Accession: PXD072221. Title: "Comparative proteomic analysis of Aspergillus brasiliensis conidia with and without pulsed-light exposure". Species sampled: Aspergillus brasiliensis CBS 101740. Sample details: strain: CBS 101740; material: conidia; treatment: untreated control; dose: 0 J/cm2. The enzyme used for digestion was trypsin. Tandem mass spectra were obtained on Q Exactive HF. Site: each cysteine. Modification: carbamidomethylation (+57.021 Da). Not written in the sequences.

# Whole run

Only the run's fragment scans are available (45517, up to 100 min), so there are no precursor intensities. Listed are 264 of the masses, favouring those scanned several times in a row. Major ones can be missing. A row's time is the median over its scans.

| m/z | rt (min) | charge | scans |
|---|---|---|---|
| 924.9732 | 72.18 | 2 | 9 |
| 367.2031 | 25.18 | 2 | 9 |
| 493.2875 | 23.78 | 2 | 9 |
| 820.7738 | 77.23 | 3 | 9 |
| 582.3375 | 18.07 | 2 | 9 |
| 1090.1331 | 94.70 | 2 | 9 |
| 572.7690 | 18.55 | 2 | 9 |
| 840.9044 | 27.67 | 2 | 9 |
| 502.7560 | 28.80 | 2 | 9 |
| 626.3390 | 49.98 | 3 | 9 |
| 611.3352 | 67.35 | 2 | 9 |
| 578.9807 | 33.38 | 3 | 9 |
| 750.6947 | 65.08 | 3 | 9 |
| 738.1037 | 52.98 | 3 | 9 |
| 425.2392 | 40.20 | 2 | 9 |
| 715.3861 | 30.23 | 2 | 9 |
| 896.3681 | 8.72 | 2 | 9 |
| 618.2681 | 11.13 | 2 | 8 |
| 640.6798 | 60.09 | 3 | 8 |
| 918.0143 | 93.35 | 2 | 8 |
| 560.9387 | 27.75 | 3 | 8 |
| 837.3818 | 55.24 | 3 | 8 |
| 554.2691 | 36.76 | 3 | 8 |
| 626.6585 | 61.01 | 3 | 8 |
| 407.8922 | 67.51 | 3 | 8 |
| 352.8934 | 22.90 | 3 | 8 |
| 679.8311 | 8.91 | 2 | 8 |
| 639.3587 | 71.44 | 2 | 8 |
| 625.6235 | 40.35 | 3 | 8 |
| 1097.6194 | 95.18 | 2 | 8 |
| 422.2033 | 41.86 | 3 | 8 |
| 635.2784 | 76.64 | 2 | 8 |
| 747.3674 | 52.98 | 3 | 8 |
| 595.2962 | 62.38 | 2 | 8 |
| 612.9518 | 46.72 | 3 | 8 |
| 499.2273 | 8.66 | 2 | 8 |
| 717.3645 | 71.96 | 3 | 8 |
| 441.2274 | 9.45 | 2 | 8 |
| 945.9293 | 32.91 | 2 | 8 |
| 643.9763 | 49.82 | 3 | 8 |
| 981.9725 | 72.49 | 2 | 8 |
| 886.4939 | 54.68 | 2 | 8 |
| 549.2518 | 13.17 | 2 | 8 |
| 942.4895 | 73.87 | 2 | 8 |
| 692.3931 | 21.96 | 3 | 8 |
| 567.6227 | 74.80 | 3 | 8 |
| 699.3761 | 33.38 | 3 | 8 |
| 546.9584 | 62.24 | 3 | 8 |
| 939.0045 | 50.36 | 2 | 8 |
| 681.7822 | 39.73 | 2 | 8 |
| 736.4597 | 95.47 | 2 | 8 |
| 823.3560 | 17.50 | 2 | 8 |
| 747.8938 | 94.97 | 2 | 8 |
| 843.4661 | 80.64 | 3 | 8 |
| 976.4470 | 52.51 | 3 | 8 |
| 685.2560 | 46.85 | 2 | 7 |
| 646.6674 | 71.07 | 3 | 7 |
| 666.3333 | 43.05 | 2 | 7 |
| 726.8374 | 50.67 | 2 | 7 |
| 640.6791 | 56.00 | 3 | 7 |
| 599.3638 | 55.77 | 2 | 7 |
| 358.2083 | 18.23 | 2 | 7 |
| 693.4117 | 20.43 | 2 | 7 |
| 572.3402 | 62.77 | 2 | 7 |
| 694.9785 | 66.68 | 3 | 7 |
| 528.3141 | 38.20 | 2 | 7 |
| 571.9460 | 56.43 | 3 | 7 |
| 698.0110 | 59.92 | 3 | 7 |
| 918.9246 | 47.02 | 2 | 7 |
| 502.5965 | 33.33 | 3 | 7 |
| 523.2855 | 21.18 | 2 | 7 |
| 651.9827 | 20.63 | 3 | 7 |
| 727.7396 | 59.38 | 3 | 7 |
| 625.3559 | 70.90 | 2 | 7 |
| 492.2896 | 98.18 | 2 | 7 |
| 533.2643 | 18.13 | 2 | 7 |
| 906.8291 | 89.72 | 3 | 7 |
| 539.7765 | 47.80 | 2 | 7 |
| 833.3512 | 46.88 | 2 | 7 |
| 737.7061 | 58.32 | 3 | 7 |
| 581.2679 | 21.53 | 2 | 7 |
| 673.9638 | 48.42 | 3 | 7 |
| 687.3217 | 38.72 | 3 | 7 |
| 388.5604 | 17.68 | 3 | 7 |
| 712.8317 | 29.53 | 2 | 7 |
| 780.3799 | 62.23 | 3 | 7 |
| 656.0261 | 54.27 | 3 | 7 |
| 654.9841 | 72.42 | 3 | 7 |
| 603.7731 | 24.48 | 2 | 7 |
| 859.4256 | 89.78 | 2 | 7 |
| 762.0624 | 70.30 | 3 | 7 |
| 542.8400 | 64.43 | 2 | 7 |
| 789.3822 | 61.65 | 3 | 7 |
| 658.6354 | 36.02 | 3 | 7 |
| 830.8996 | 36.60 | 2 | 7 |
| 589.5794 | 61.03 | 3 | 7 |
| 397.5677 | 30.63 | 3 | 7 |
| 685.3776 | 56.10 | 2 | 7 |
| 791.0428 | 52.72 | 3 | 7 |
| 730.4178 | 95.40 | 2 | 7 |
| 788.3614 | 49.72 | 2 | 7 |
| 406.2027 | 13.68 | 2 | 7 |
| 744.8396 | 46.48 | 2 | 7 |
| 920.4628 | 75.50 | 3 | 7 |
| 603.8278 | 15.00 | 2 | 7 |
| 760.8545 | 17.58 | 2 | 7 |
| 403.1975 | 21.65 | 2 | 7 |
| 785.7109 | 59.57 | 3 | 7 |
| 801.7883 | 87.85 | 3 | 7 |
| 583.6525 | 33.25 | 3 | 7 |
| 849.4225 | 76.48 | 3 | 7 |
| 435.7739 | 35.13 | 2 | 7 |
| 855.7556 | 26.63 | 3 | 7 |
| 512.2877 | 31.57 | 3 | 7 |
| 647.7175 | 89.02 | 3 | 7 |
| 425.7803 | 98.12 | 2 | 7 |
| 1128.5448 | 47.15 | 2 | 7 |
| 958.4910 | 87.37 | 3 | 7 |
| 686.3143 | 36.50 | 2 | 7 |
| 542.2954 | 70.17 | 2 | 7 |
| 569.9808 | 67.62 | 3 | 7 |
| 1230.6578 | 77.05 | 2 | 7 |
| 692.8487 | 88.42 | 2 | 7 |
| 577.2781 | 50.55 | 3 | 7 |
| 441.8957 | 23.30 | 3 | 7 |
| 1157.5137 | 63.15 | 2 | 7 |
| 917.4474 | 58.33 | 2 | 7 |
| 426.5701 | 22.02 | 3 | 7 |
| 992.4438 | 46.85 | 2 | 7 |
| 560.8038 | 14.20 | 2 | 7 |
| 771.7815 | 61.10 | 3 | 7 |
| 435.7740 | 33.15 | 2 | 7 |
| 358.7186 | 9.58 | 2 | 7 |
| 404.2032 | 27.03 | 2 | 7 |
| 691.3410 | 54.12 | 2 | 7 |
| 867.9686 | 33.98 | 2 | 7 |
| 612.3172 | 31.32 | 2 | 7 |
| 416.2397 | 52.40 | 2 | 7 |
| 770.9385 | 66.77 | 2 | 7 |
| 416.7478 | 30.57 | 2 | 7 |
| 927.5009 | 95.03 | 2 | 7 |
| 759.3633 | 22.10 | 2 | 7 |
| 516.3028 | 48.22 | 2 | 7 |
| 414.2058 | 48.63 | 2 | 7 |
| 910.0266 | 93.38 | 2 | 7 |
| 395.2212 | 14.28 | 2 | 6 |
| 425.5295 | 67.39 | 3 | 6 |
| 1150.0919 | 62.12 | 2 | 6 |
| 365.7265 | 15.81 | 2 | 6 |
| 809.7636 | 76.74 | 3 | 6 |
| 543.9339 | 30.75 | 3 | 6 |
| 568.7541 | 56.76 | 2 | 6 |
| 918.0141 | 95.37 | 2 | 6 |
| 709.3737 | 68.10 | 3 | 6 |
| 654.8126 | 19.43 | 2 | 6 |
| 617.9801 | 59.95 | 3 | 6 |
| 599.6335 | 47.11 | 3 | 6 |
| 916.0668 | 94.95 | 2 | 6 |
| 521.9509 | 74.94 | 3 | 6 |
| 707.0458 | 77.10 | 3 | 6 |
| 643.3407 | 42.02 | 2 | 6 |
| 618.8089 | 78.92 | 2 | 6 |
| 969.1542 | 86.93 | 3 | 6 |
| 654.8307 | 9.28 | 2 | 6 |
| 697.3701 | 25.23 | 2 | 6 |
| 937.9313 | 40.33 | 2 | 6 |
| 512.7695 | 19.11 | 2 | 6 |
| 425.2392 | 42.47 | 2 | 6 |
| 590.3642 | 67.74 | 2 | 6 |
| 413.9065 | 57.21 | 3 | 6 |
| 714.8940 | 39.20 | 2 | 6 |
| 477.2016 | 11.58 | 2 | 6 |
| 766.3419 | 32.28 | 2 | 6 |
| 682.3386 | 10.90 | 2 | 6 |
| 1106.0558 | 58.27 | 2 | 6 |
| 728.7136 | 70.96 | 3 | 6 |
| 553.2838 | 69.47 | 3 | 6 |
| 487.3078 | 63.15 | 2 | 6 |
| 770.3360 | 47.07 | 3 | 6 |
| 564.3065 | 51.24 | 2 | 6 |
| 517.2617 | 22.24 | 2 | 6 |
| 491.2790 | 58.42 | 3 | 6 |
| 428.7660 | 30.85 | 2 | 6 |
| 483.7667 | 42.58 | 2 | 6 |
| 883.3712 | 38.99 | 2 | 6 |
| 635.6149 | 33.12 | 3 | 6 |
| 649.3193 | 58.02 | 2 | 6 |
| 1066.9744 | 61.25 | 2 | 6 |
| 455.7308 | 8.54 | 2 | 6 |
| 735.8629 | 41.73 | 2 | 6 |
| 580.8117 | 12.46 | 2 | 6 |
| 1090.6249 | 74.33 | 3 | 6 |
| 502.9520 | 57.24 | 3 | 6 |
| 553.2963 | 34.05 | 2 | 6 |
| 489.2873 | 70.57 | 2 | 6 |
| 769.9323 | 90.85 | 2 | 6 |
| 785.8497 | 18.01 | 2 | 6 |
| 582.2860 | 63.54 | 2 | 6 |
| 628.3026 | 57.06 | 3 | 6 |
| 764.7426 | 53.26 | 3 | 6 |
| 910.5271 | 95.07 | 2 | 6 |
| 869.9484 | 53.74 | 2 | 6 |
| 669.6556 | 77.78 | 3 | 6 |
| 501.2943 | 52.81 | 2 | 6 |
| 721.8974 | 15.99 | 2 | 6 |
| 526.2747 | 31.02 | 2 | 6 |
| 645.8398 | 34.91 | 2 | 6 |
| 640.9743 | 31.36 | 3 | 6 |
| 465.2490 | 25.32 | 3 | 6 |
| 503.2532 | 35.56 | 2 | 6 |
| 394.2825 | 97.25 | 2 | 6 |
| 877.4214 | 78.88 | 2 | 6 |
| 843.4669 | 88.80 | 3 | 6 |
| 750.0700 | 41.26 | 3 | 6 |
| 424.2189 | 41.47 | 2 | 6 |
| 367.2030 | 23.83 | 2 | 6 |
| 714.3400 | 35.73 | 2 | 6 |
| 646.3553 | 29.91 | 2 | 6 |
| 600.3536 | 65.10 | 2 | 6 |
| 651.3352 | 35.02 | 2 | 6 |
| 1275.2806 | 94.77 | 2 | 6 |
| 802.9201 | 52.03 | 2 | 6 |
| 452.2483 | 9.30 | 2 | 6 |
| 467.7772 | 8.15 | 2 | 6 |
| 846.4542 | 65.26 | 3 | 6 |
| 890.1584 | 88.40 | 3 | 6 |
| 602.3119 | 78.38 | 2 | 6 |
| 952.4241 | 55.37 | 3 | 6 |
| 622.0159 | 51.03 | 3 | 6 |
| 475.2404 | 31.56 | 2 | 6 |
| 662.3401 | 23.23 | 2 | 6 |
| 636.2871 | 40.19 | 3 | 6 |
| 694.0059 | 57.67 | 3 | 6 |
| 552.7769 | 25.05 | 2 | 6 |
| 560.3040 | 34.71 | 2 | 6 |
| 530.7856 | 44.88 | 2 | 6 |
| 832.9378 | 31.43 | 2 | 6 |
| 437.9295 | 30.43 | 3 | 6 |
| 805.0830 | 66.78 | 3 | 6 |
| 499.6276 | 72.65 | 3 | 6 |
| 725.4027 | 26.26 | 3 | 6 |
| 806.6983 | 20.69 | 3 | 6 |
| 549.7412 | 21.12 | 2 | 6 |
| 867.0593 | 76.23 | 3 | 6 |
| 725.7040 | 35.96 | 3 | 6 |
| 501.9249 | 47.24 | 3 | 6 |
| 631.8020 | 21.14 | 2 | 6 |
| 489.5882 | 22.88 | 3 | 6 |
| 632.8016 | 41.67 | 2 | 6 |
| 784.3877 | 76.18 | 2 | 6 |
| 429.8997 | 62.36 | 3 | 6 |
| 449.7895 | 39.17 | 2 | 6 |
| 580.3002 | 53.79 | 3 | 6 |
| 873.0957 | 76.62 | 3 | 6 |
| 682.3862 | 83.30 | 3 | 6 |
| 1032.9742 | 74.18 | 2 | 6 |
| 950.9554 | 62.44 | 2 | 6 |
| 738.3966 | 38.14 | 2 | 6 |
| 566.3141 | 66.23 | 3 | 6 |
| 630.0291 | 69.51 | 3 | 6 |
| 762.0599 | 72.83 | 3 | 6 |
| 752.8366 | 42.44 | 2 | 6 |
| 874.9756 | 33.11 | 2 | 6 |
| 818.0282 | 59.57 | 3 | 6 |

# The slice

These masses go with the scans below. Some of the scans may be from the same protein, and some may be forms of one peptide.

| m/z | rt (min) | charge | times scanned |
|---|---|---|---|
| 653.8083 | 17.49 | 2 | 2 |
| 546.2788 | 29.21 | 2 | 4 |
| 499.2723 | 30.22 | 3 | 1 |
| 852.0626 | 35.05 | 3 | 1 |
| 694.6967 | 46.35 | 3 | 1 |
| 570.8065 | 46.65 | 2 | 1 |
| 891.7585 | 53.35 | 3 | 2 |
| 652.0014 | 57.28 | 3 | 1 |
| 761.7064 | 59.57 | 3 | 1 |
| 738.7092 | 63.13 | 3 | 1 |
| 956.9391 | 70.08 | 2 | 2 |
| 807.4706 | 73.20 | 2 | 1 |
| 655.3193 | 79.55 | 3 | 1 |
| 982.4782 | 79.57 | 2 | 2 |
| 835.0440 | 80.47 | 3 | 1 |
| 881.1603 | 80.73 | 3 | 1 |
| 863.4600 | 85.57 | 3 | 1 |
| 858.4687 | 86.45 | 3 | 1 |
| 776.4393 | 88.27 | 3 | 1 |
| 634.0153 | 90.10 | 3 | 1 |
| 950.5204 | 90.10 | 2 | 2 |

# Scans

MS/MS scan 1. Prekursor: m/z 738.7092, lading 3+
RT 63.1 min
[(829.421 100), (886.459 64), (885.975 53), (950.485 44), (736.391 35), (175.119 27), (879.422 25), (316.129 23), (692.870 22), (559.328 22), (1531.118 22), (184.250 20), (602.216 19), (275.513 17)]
Ion assignments:
175.119	y1
692.870	y11++
736.391	y12++
829.421	y13++
885.975	y14++
950.485	y15++
Best hit: ADQEIWSFVLSENNLHRR
Estimated probability: 0.90
From: Clathrin heavy chain (ASPBRDRAFT_75887, A0A1L9UI58)

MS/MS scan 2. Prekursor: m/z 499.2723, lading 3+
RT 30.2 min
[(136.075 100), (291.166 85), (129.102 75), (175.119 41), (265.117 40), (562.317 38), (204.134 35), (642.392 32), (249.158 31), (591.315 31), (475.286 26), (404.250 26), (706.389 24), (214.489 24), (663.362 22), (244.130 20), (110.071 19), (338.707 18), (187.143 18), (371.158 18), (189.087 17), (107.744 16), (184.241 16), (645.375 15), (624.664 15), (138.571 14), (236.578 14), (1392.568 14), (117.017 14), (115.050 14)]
Ion assignments:
129.102	y1-H2O
136.075	immonium Y
189.087	int TS
204.134	y2
244.130	int KD
249.158	a2
291.166	y3
404.250	y4
475.286	y5
562.317	y6
591.315	b5
663.362	y7
Best hit: LYKDAIETSAISGK
Estimated probability: 0.99
From: Clathrin heavy chain (ASPBRDRAFT_75887, A0A1L9UI58)

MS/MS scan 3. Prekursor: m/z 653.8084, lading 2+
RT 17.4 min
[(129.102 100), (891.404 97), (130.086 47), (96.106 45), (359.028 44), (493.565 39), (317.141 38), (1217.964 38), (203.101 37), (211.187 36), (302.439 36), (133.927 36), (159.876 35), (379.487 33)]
Ion assignments:
129.102	y1-H2O
130.086	y1-NH3
203.101	b2
317.141	b3
891.404	y9
Best hit: TTNVADVEASGDK
Estimated probability: 0.90
From: Clathrin heavy chain (ASPBRDRAFT_75887, A0A1L9UI58)

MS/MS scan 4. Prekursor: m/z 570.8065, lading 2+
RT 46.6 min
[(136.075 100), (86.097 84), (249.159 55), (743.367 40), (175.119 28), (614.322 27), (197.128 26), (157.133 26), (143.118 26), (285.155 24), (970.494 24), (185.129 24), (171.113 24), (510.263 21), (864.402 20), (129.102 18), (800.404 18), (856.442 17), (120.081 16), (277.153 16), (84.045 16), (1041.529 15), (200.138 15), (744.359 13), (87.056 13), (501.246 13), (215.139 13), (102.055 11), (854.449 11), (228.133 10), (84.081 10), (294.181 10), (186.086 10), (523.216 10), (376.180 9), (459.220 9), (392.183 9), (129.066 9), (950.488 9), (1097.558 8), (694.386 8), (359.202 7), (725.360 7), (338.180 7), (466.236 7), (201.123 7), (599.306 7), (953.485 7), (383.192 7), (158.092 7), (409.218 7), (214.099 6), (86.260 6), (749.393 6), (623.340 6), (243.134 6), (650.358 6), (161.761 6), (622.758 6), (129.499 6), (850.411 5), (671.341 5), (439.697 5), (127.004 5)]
Ion assignments:
84.045	immonium E-H2O
86.097	immonium L/I
87.056	immonium N
102.055	immonium E
136.075	immonium Y
143.118	a2
158.092	y1-NH3
171.113	b2
175.119	y1
186.086	int AN
200.138	int NL-CO
215.139	int LE-CO
228.133	int NL
243.134	int LE
249.159	int IY-CO
277.153	int IY
285.155	b3
338.180	y2
501.246	y3
510.263	b5-NH3
614.322	y4
623.340	b6-NH3
725.360	y5-H2O
743.367	y5
856.442	y6
953.485	y7-NH3
970.494	y7
1041.529	y8
Best hit: VANLEIYYR
Estimated probability: 0.99
From: Clathrin heavy chain (ASPBRDRAFT_75887, A0A1L9UI58)

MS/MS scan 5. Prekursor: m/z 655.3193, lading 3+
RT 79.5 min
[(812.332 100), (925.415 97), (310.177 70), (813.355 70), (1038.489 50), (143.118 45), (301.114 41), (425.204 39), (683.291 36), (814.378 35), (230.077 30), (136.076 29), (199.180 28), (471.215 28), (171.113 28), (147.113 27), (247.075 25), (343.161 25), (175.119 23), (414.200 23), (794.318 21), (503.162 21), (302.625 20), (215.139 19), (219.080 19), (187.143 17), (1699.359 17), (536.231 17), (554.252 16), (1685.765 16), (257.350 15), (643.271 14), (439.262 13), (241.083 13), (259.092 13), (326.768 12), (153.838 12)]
Ion assignments:
136.076	immonium Y
143.118	a2
147.113	y1
171.113	b2
230.077	int ND
241.083	int EE-H2O
259.092	int EE
301.114	int NDA
310.177	y2
343.161	int IND
414.200	int NDAI
425.204	y3
471.215	b5
503.162	int EEED
536.231	y4-H2O
554.252	y4
683.291	y5
794.318	y6-H2O
812.332	y6
925.415	y7
1038.489	y8
Best hit: AVNDAINDLLIEEEDYK
Estimated probability: 0.99
From: Clathrin heavy chain (ASPBRDRAFT_75887, A0A1L9UI58)

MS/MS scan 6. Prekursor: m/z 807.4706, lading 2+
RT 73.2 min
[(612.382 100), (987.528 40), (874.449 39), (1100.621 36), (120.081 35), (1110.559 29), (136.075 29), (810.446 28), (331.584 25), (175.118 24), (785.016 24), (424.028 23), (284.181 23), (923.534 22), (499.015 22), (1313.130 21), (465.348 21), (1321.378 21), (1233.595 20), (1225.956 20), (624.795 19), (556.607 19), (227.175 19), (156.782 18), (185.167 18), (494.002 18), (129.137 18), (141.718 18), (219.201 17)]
Ion assignments:
175.118	y1
227.175	b2
612.382	y5
810.446	y7-CH4SO
874.449	y7
923.534	y8-CH4SO
987.528	y8
1100.621	y9
Best hit: LLTSVILM(+15.99)DPVIQR
Estimated probability: 0.90
From: AB hydrolase-1 domain-containing protein (ASPBRDRAFT_49388, A0A1L9U2L4)

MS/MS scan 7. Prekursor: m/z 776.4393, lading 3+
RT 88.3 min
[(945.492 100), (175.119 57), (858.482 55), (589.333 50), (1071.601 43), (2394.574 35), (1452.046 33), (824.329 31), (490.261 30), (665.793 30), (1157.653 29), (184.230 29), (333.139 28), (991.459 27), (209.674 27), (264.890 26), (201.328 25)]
Ion assignments:
175.119	y1
490.261	y4
589.333	y5
858.482	b8
945.492	y8
1071.601	b10
1157.653	y10
Best hit: KVNNFIAAVNVLVENIVSIDR
Estimated probability: 0.90
From: Clathrin heavy chain (ASPBRDRAFT_75887, A0A1L9UI58)

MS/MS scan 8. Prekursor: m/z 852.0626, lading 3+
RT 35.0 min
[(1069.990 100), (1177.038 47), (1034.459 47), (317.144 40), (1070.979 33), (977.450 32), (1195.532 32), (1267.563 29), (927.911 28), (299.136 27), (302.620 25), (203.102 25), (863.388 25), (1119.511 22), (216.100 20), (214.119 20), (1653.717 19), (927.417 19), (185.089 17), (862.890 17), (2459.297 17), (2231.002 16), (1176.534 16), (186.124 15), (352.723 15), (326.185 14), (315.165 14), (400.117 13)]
Ion assignments:
185.089	b2-H2O
186.124	int NV-CO
203.102	b2
214.119	int NV
299.136	b3-H2O
315.165	int TNV
317.144	b3
862.890	y16++
863.388	y16++ isotope
927.417	y17++
927.911	y17++ isotope
1034.459	y19++
1069.990	y20++
1119.511	y21++
1176.534	y22++
1195.532	y10
Best hit: TTNVADVEASGDKAYEEGYHQAAK
Estimated probability: 0.90
From: Clathrin heavy chain (ASPBRDRAFT_75887, A0A1L9UI58)

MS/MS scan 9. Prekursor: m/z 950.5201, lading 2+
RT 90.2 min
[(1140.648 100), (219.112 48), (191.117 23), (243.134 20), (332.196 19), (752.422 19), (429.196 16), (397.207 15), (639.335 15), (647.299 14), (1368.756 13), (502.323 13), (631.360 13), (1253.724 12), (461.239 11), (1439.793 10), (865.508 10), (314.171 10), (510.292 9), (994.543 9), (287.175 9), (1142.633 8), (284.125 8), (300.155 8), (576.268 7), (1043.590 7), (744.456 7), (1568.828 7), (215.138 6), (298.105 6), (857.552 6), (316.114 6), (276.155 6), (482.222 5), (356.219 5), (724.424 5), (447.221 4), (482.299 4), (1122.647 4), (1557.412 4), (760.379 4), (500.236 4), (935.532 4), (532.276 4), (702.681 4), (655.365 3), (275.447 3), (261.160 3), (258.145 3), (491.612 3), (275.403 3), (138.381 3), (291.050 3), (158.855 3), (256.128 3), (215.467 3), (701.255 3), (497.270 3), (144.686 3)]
Ion assignments:
191.117	a2
215.138	int LE-CO
219.112	b2
243.134	int LE
258.145	y2-H2O
261.160	int FL
276.155	y2
284.125	int PGE
300.155	int ADL
314.171	int LEA
316.114	int EAD
332.196	b3
356.219	int ELI
397.207	int ADLP
429.196	int LEAD
461.239	b4
502.323	y4
510.292	int PGELI
532.276	b5
631.360	y5
639.335	int PGELIE
647.299	b6
744.456	y6
760.379	b7
1043.590	y9
1122.647	y10-H2O
1140.648	y10
1253.724	y11
1368.756	y12
1439.793	y13
1568.828	y14
Best hit: AFLEADLPGELIELLEK
Estimated probability: 0.99
From: Clathrin heavy chain (ASPBRDRAFT_75887, A0A1L9UI58)

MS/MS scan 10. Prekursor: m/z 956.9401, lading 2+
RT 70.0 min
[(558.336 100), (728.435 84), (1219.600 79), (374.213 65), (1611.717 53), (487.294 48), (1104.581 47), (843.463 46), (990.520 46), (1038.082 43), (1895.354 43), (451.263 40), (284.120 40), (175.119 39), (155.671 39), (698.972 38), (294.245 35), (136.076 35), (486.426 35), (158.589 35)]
Ion assignments:
136.076	immonium Y
175.119	y1
284.120	b3-H2O
374.213	y3
487.294	y4
558.336	y5
728.435	y7
843.463	y8
990.520	y9
1104.581	y10
1219.600	y11
1611.717	y14
Best hit: DSVDNYDNFDAVALAQR
Estimated probability: 0.99
From: Clathrin heavy chain (ASPBRDRAFT_75887, A0A1L9UI58)

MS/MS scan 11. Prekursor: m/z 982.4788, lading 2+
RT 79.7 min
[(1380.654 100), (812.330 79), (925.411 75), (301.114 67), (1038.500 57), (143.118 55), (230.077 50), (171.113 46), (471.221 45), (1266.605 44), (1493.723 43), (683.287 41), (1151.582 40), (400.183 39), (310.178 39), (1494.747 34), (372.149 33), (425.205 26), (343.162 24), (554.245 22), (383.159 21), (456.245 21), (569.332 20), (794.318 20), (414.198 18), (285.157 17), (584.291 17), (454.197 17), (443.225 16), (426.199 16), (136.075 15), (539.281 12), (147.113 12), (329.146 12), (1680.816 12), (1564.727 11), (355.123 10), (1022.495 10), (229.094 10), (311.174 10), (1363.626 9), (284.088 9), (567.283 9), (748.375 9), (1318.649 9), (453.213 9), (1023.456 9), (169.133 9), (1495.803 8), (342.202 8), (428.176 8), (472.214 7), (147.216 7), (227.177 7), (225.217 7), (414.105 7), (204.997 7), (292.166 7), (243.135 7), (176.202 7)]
The same neutral mass as scan 5, in a different charge state and at about the same time. Recurring here: scan 5's y1, y2, y3, y4, y5, y6, y7 and y8.
Ion assignments:
136.075	immonium Y
143.118	a2
147.113	y1
171.113	b2
227.177	int LL
230.077	int ND
243.135	int IE
285.157	b3
292.166	y2-H2O
301.114	int NDA
310.178	y2
329.146	int VND
342.202	int DLL
343.162	int IND
383.159	b4-NH3
400.183	b4
414.198	int NDAI
425.205	y3
443.225	a5
453.213	b5-H2O
454.197	b5-NH3
456.245	int INDL
471.221	b5
554.245	y4
567.283	b6-NH3
683.287	y5
794.318	y6-H2O
812.330	y6
925.411	y7
1038.500	y8
1151.582	y9
1266.605	y10
1363.626	y11-NH3
1380.654	y11
1493.723	y12
Best hit: AVNDAINDLLIEEEDYK
Estimated probability: 0.99
From: Clathrin heavy chain (ASPBRDRAFT_75887, A0A1L9UI58)

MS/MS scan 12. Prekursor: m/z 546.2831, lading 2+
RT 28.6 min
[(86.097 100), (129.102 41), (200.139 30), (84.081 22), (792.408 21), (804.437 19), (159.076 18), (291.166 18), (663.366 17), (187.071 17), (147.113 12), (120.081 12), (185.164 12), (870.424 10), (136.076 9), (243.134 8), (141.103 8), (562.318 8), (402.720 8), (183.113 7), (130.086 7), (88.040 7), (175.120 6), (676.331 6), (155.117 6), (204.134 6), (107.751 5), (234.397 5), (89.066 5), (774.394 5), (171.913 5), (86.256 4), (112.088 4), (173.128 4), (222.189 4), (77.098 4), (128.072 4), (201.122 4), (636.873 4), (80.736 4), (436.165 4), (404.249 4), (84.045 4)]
Relative to scan 2, this peptide measures about 404.24 Da lighter. Recurring here: that scan's y2, y3, y4, y6 and y7. Moved by the same mass: scan 2's b5 to 187.071 (b2 here).
Ion assignments:
84.045	immonium E-H2O
84.081	immonium K-NH3
86.097	immonium L/I
88.040	a1
129.102	y1-H2O
130.086	y1-NH3
147.113	y1
159.076	a2
173.128	int IS-CO
183.113	int IS-H2O
187.071	b2
201.122	int IS
204.134	y2
243.134	int IE
291.166	y3
404.249	y4
562.318	y6
663.366	y7
774.394	y8-H2O
792.408	y8
870.424	b9-H2O
Best hit: DAIETSAISGK
Estimated probability: 0.99
From: Clathrin heavy chain (ASPBRDRAFT_75887, A0A1L9UI58)

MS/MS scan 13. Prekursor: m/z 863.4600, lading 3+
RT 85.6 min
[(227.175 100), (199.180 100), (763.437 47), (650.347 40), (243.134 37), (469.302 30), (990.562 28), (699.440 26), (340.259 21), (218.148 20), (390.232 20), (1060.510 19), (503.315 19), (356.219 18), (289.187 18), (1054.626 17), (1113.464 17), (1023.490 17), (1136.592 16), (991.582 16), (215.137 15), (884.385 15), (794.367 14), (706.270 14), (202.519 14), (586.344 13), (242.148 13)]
Ion assignments:
199.180	a2
215.137	int LT
218.148	y2
227.175	b2
242.148	int LQ
243.134	int LE
289.187	y3
340.259	b3
356.219	int ILE
390.232	y4
469.302	b4
503.315	y5
650.347	y6
699.440	y7-CH4SO
763.437	y7
990.562	y9
1054.626	y10-CH4SO
Best hit: IILEPSPFSDNGSLQNLLM(+15.99)LTAAK
Estimated probability: 0.90
From: Clathrin heavy chain (ASPBRDRAFT_75887, A0A1L9UI58)

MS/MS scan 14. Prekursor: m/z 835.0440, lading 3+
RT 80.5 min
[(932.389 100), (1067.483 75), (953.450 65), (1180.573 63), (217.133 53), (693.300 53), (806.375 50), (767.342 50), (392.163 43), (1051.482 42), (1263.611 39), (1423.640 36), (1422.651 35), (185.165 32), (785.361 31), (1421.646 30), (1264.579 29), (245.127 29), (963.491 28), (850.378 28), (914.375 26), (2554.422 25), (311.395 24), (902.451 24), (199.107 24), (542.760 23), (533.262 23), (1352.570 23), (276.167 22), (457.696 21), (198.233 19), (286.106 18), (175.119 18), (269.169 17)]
Ion assignments:
175.119	y1
217.133	int PF-CO
245.127	int PF
276.167	y2
392.163	int M(+15.99)PF
457.696	b8-H2O++
533.262	y4
693.300	y5
767.342	b7-H2O
785.361	b7
806.375	y6
914.375	b8-H2O
932.389	b8
953.450	y7
1067.483	y8
1180.573	y9
1263.611	y10-CH4SO
Best hit: HGLNDFTM(+15.99)PFM(+15.99)INFLCEQTR
Estimated probability: 0.99
From: Clathrin heavy chain (ASPBRDRAFT_75887, A0A1L9UI58)

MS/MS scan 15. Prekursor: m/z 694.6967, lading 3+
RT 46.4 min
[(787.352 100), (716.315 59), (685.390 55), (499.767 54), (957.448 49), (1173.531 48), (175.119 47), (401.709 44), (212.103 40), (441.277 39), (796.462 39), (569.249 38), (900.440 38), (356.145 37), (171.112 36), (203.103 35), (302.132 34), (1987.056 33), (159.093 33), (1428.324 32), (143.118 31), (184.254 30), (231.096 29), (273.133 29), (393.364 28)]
Ion assignments:
143.118	int GL-CO
171.112	int GL
175.119	y1
569.249	y4
716.315	y5
787.352	y6
796.462	b7
900.440	y7
957.448	y8
1173.531	y10
Best hit: KTLREPAIDTGLAFCYAR
Estimated probability: 0.90
From: Clathrin heavy chain (ASPBRDRAFT_75887, A0A1L9UI58)

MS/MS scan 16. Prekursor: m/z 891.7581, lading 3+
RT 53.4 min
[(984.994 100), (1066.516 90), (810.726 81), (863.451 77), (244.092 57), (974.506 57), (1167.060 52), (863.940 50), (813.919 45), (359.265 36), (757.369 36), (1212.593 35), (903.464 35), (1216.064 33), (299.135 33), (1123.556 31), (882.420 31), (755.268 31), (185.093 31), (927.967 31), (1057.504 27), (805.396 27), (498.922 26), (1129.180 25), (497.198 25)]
Ion assignments:
185.093	int PS
244.092	b3
299.135	int PSN
359.265	y3
757.369	y14++
805.396	y15-NH3++
810.726	y22+++
813.919	y15++
863.451	y16++
903.464	y8
927.967	y17++
974.506	y9
984.994	y18++
1057.504	y19-H2O++
1066.516	y19++
1123.556	y20++
1167.060	y21++
1212.593	y11
Best hit: AGDPSNYNEVIETATHAGKDEDLVK
Estimated probability: 0.99
From: Clathrin heavy chain (ASPBRDRAFT_75887, A0A1L9UI58)

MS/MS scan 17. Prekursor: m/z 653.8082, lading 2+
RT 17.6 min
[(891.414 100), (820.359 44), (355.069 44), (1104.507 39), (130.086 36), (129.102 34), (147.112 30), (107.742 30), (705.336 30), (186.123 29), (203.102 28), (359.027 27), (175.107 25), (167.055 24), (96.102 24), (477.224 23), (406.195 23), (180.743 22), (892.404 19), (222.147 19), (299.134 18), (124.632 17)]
Ion assignments:
129.102	y1-H2O
130.086	y1-NH3
147.112	y1
175.107	a2
203.102	b2
299.134	b3-H2O
406.195	y4
477.224	y5
705.336	y7
820.359	y8
891.414	y9
1104.507	y11
Best hit: TTNVADVEASGDK
Estimated probability: 0.99
From: Clathrin heavy chain (ASPBRDRAFT_75887, A0A1L9UI58)

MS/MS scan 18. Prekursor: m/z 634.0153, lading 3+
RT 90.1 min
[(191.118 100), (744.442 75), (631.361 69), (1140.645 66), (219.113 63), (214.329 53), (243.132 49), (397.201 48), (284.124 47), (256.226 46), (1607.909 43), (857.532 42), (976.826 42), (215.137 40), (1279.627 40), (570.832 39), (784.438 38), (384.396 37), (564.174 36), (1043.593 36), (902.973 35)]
The same neutral mass as scan 9, in a different charge state and at about the same time. Shared peaks include scan 9's b2, y5, y6, y9 and y10.
Ion assignments:
191.118	a2
215.137	int LE-CO
219.113	b2
243.132	int LE
284.124	int PGE
570.832	y10++
631.361	y5
744.442	y6
857.532	y7
1043.593	y9
1140.645	y10
Best hit: AFLEADLPGELIELLEK
Estimated probability: 0.90
From: Clathrin heavy chain (ASPBRDRAFT_75887, A0A1L9UI58)

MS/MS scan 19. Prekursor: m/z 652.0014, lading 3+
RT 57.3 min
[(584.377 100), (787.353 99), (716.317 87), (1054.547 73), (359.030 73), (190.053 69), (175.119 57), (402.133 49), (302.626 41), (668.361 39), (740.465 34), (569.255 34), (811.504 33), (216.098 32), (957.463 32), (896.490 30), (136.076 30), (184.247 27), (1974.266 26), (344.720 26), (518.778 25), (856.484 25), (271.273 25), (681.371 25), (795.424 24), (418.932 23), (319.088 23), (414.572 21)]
Relative to scan 15, this peptide measures about 128.09 Da lighter. The peaks in common include that scan's y1, y4, y5, y6 and y8. Shifted by that mass: scan 15's b7 to 668.361 (b6 here).
Ion assignments:
136.076	immonium Y
175.119	y1
518.778	b10-H2O++
569.255	y4
668.361	b6
716.317	y5
787.353	y6
896.490	b8
957.463	y8
1054.547	b10
Best hit: TLREPAIDTGLAFCYAR
Estimated probability: 0.99
From: Clathrin heavy chain (ASPBRDRAFT_75887, A0A1L9UI58)

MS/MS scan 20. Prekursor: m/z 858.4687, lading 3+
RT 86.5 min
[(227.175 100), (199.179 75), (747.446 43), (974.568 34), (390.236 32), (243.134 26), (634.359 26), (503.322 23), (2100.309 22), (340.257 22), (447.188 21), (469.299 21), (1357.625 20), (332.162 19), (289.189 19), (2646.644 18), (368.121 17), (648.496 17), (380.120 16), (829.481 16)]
Ion assignments:
199.179	a2
227.175	b2
243.134	int LE
289.189	y3
332.162	int SPF
340.257	b3
390.236	y4
447.188	int PFSD
469.299	b4
503.322	y5
634.359	y6
747.446	y7
974.568	y9
Best hit: IILEPSPFSDNGSLQNLLMLTAAK as its M+1 isotope
Estimated probability: 0.75
Could also be: IILEPSPFSDN(+0.98)GSLQNLLMLTAAK (0.10)
From: Clathrin heavy chain (ASPBRDRAFT_75887, A0A1L9UI58)

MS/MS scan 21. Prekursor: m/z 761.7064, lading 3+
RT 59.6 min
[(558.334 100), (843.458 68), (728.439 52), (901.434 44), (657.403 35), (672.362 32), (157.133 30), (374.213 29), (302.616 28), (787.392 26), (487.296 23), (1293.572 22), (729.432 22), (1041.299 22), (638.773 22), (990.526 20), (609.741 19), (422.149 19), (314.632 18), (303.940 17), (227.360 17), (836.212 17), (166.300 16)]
Compared with scan 10, the neutral mass is about 370.23 Da heavier. Shared peaks include scan 10's y3, y4, y5, y7, y8 and y9.
Ion assignments:
374.213	y3
487.296	y4
558.334	y5
638.773	b11-NH3++
657.403	y6
672.362	b6
728.439	y7
787.392	b7
843.458	y8
901.434	b8
990.526	y9
1293.572	b11
Best hit: TLRDSVDNYDNFDAVALAQR
Estimated probability: 0.99
From: Clathrin heavy chain (ASPBRDRAFT_75887, A0A1L9UI58)

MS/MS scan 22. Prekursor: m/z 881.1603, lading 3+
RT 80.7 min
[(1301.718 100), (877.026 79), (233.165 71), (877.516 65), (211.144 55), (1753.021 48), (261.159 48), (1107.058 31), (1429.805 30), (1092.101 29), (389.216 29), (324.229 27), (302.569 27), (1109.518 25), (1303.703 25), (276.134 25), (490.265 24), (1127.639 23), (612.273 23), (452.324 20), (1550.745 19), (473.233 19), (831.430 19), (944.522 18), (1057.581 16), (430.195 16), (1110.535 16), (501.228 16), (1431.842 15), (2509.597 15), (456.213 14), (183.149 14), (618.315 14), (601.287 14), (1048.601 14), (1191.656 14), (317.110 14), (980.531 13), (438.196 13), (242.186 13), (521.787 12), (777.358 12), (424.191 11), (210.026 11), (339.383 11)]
Ion assignments:
183.149	int IP-CO
211.144	int IP
233.165	a2
242.186	int IK
261.159	b2
276.134	int FQ
317.110	int SDN
324.229	int IPL
389.216	b3
430.195	int SDNI
452.324	int PLIK
473.233	y4-NH3
490.265	y4
601.287	y5-NH3
618.315	y5
831.430	y7
877.026	y15++
944.522	y8
1057.581	y9
1301.718	y11
1429.805	y12
1753.021	y15
Best hit: IFQASDNIPLIKPFLLNVQTQNK
Estimated probability: 0.90
From: Clathrin heavy chain (ASPBRDRAFT_75887, A0A1L9UI58)

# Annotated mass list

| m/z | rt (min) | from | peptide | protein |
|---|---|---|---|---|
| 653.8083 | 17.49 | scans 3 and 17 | TTNVADVEASGDK | Clathrin heavy chain (A0A1L9UI58) |
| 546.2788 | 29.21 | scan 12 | DAIETSAISGK | Clathrin heavy chain (A0A1L9UI58) |
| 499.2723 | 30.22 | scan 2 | LYKDAIETSAISGK | Clathrin heavy chain (A0A1L9UI58) |
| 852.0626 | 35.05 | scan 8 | TTNVADVEASGDKAYEEGYHQAAK | Clathrin heavy chain (A0A1L9UI58) |
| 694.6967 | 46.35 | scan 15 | KTLREPAIDTGLAFCYAR | Clathrin heavy chain (A0A1L9UI58) |
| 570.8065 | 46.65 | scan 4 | VANLEIYYR | Clathrin heavy chain (A0A1L9UI58) |
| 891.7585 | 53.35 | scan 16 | AGDPSNYNEVIETATHAGKDEDLVK | Clathrin heavy chain (A0A1L9UI58) |
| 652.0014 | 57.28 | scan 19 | TLREPAIDTGLAFCYAR | Clathrin heavy chain (A0A1L9UI58) |
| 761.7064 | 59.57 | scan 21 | TLRDSVDNYDNFDAVALAQR | Clathrin heavy chain (A0A1L9UI58) |
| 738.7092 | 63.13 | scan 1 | ADQEIWSFVLSENNLHRR | Clathrin heavy chain (A0A1L9UI58) |
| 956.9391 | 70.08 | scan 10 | DSVDNYDNFDAVALAQR | Clathrin heavy chain (A0A1L9UI58) |
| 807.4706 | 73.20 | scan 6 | LLTSVILM(+15.99)DPVIQR | AB hydrolase-1 domain-containing protein (A0A1L9U2L4) |
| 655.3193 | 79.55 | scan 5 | AVNDAINDLLIEEEDYK | Clathrin heavy chain (A0A1L9UI58) |
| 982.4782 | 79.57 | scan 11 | AVNDAINDLLIEEEDYK | Clathrin heavy chain (A0A1L9UI58) |
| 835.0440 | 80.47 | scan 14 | HGLNDFTM(+15.99)PFM(+15.99)INFLCEQTR | Clathrin heavy chain (A0A1L9UI58) |
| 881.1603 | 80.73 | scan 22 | IFQASDNIPLIKPFLLNVQTQNK | Clathrin heavy chain (A0A1L9UI58) |
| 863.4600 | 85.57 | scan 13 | IILEPSPFSDNGSLQNLLM(+15.99)LTAAK | Clathrin heavy chain (A0A1L9UI58) |
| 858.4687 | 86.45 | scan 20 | IILEPSPFSDNGSLQNLLMLTAAK as its M+1 isotope (uncertain) | Clathrin heavy chain (A0A1L9UI58) |
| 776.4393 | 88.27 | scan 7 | KVNNFIAAVNVLVENIVSIDR | Clathrin heavy chain (A0A1L9UI58) |
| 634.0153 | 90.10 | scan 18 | AFLEADLPGELIELLEK | Clathrin heavy chain (A0A1L9UI58) |
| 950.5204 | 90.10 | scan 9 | AFLEADLPGELIELLEK | Clathrin heavy chain (A0A1L9UI58) |

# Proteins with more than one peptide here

- Scans 1, 2, 3, 4, 5, 7, 8, 9, 10, 11, 12, 13, 14, 15, 16, 17, 18, 19, 20, 21 and 22: 17 peptides of Clathrin heavy chain (ASPBRDRAFT_75887, A0A1L9UI58). These scans cover residues 956-973, 999-1039, 1079-1099, 1136-1160, 1167-1184, 1197-1220, 1403-1411, 1443-1465, 1467-1503, 1538-1551 and 1594-1613 of its 1679 residues.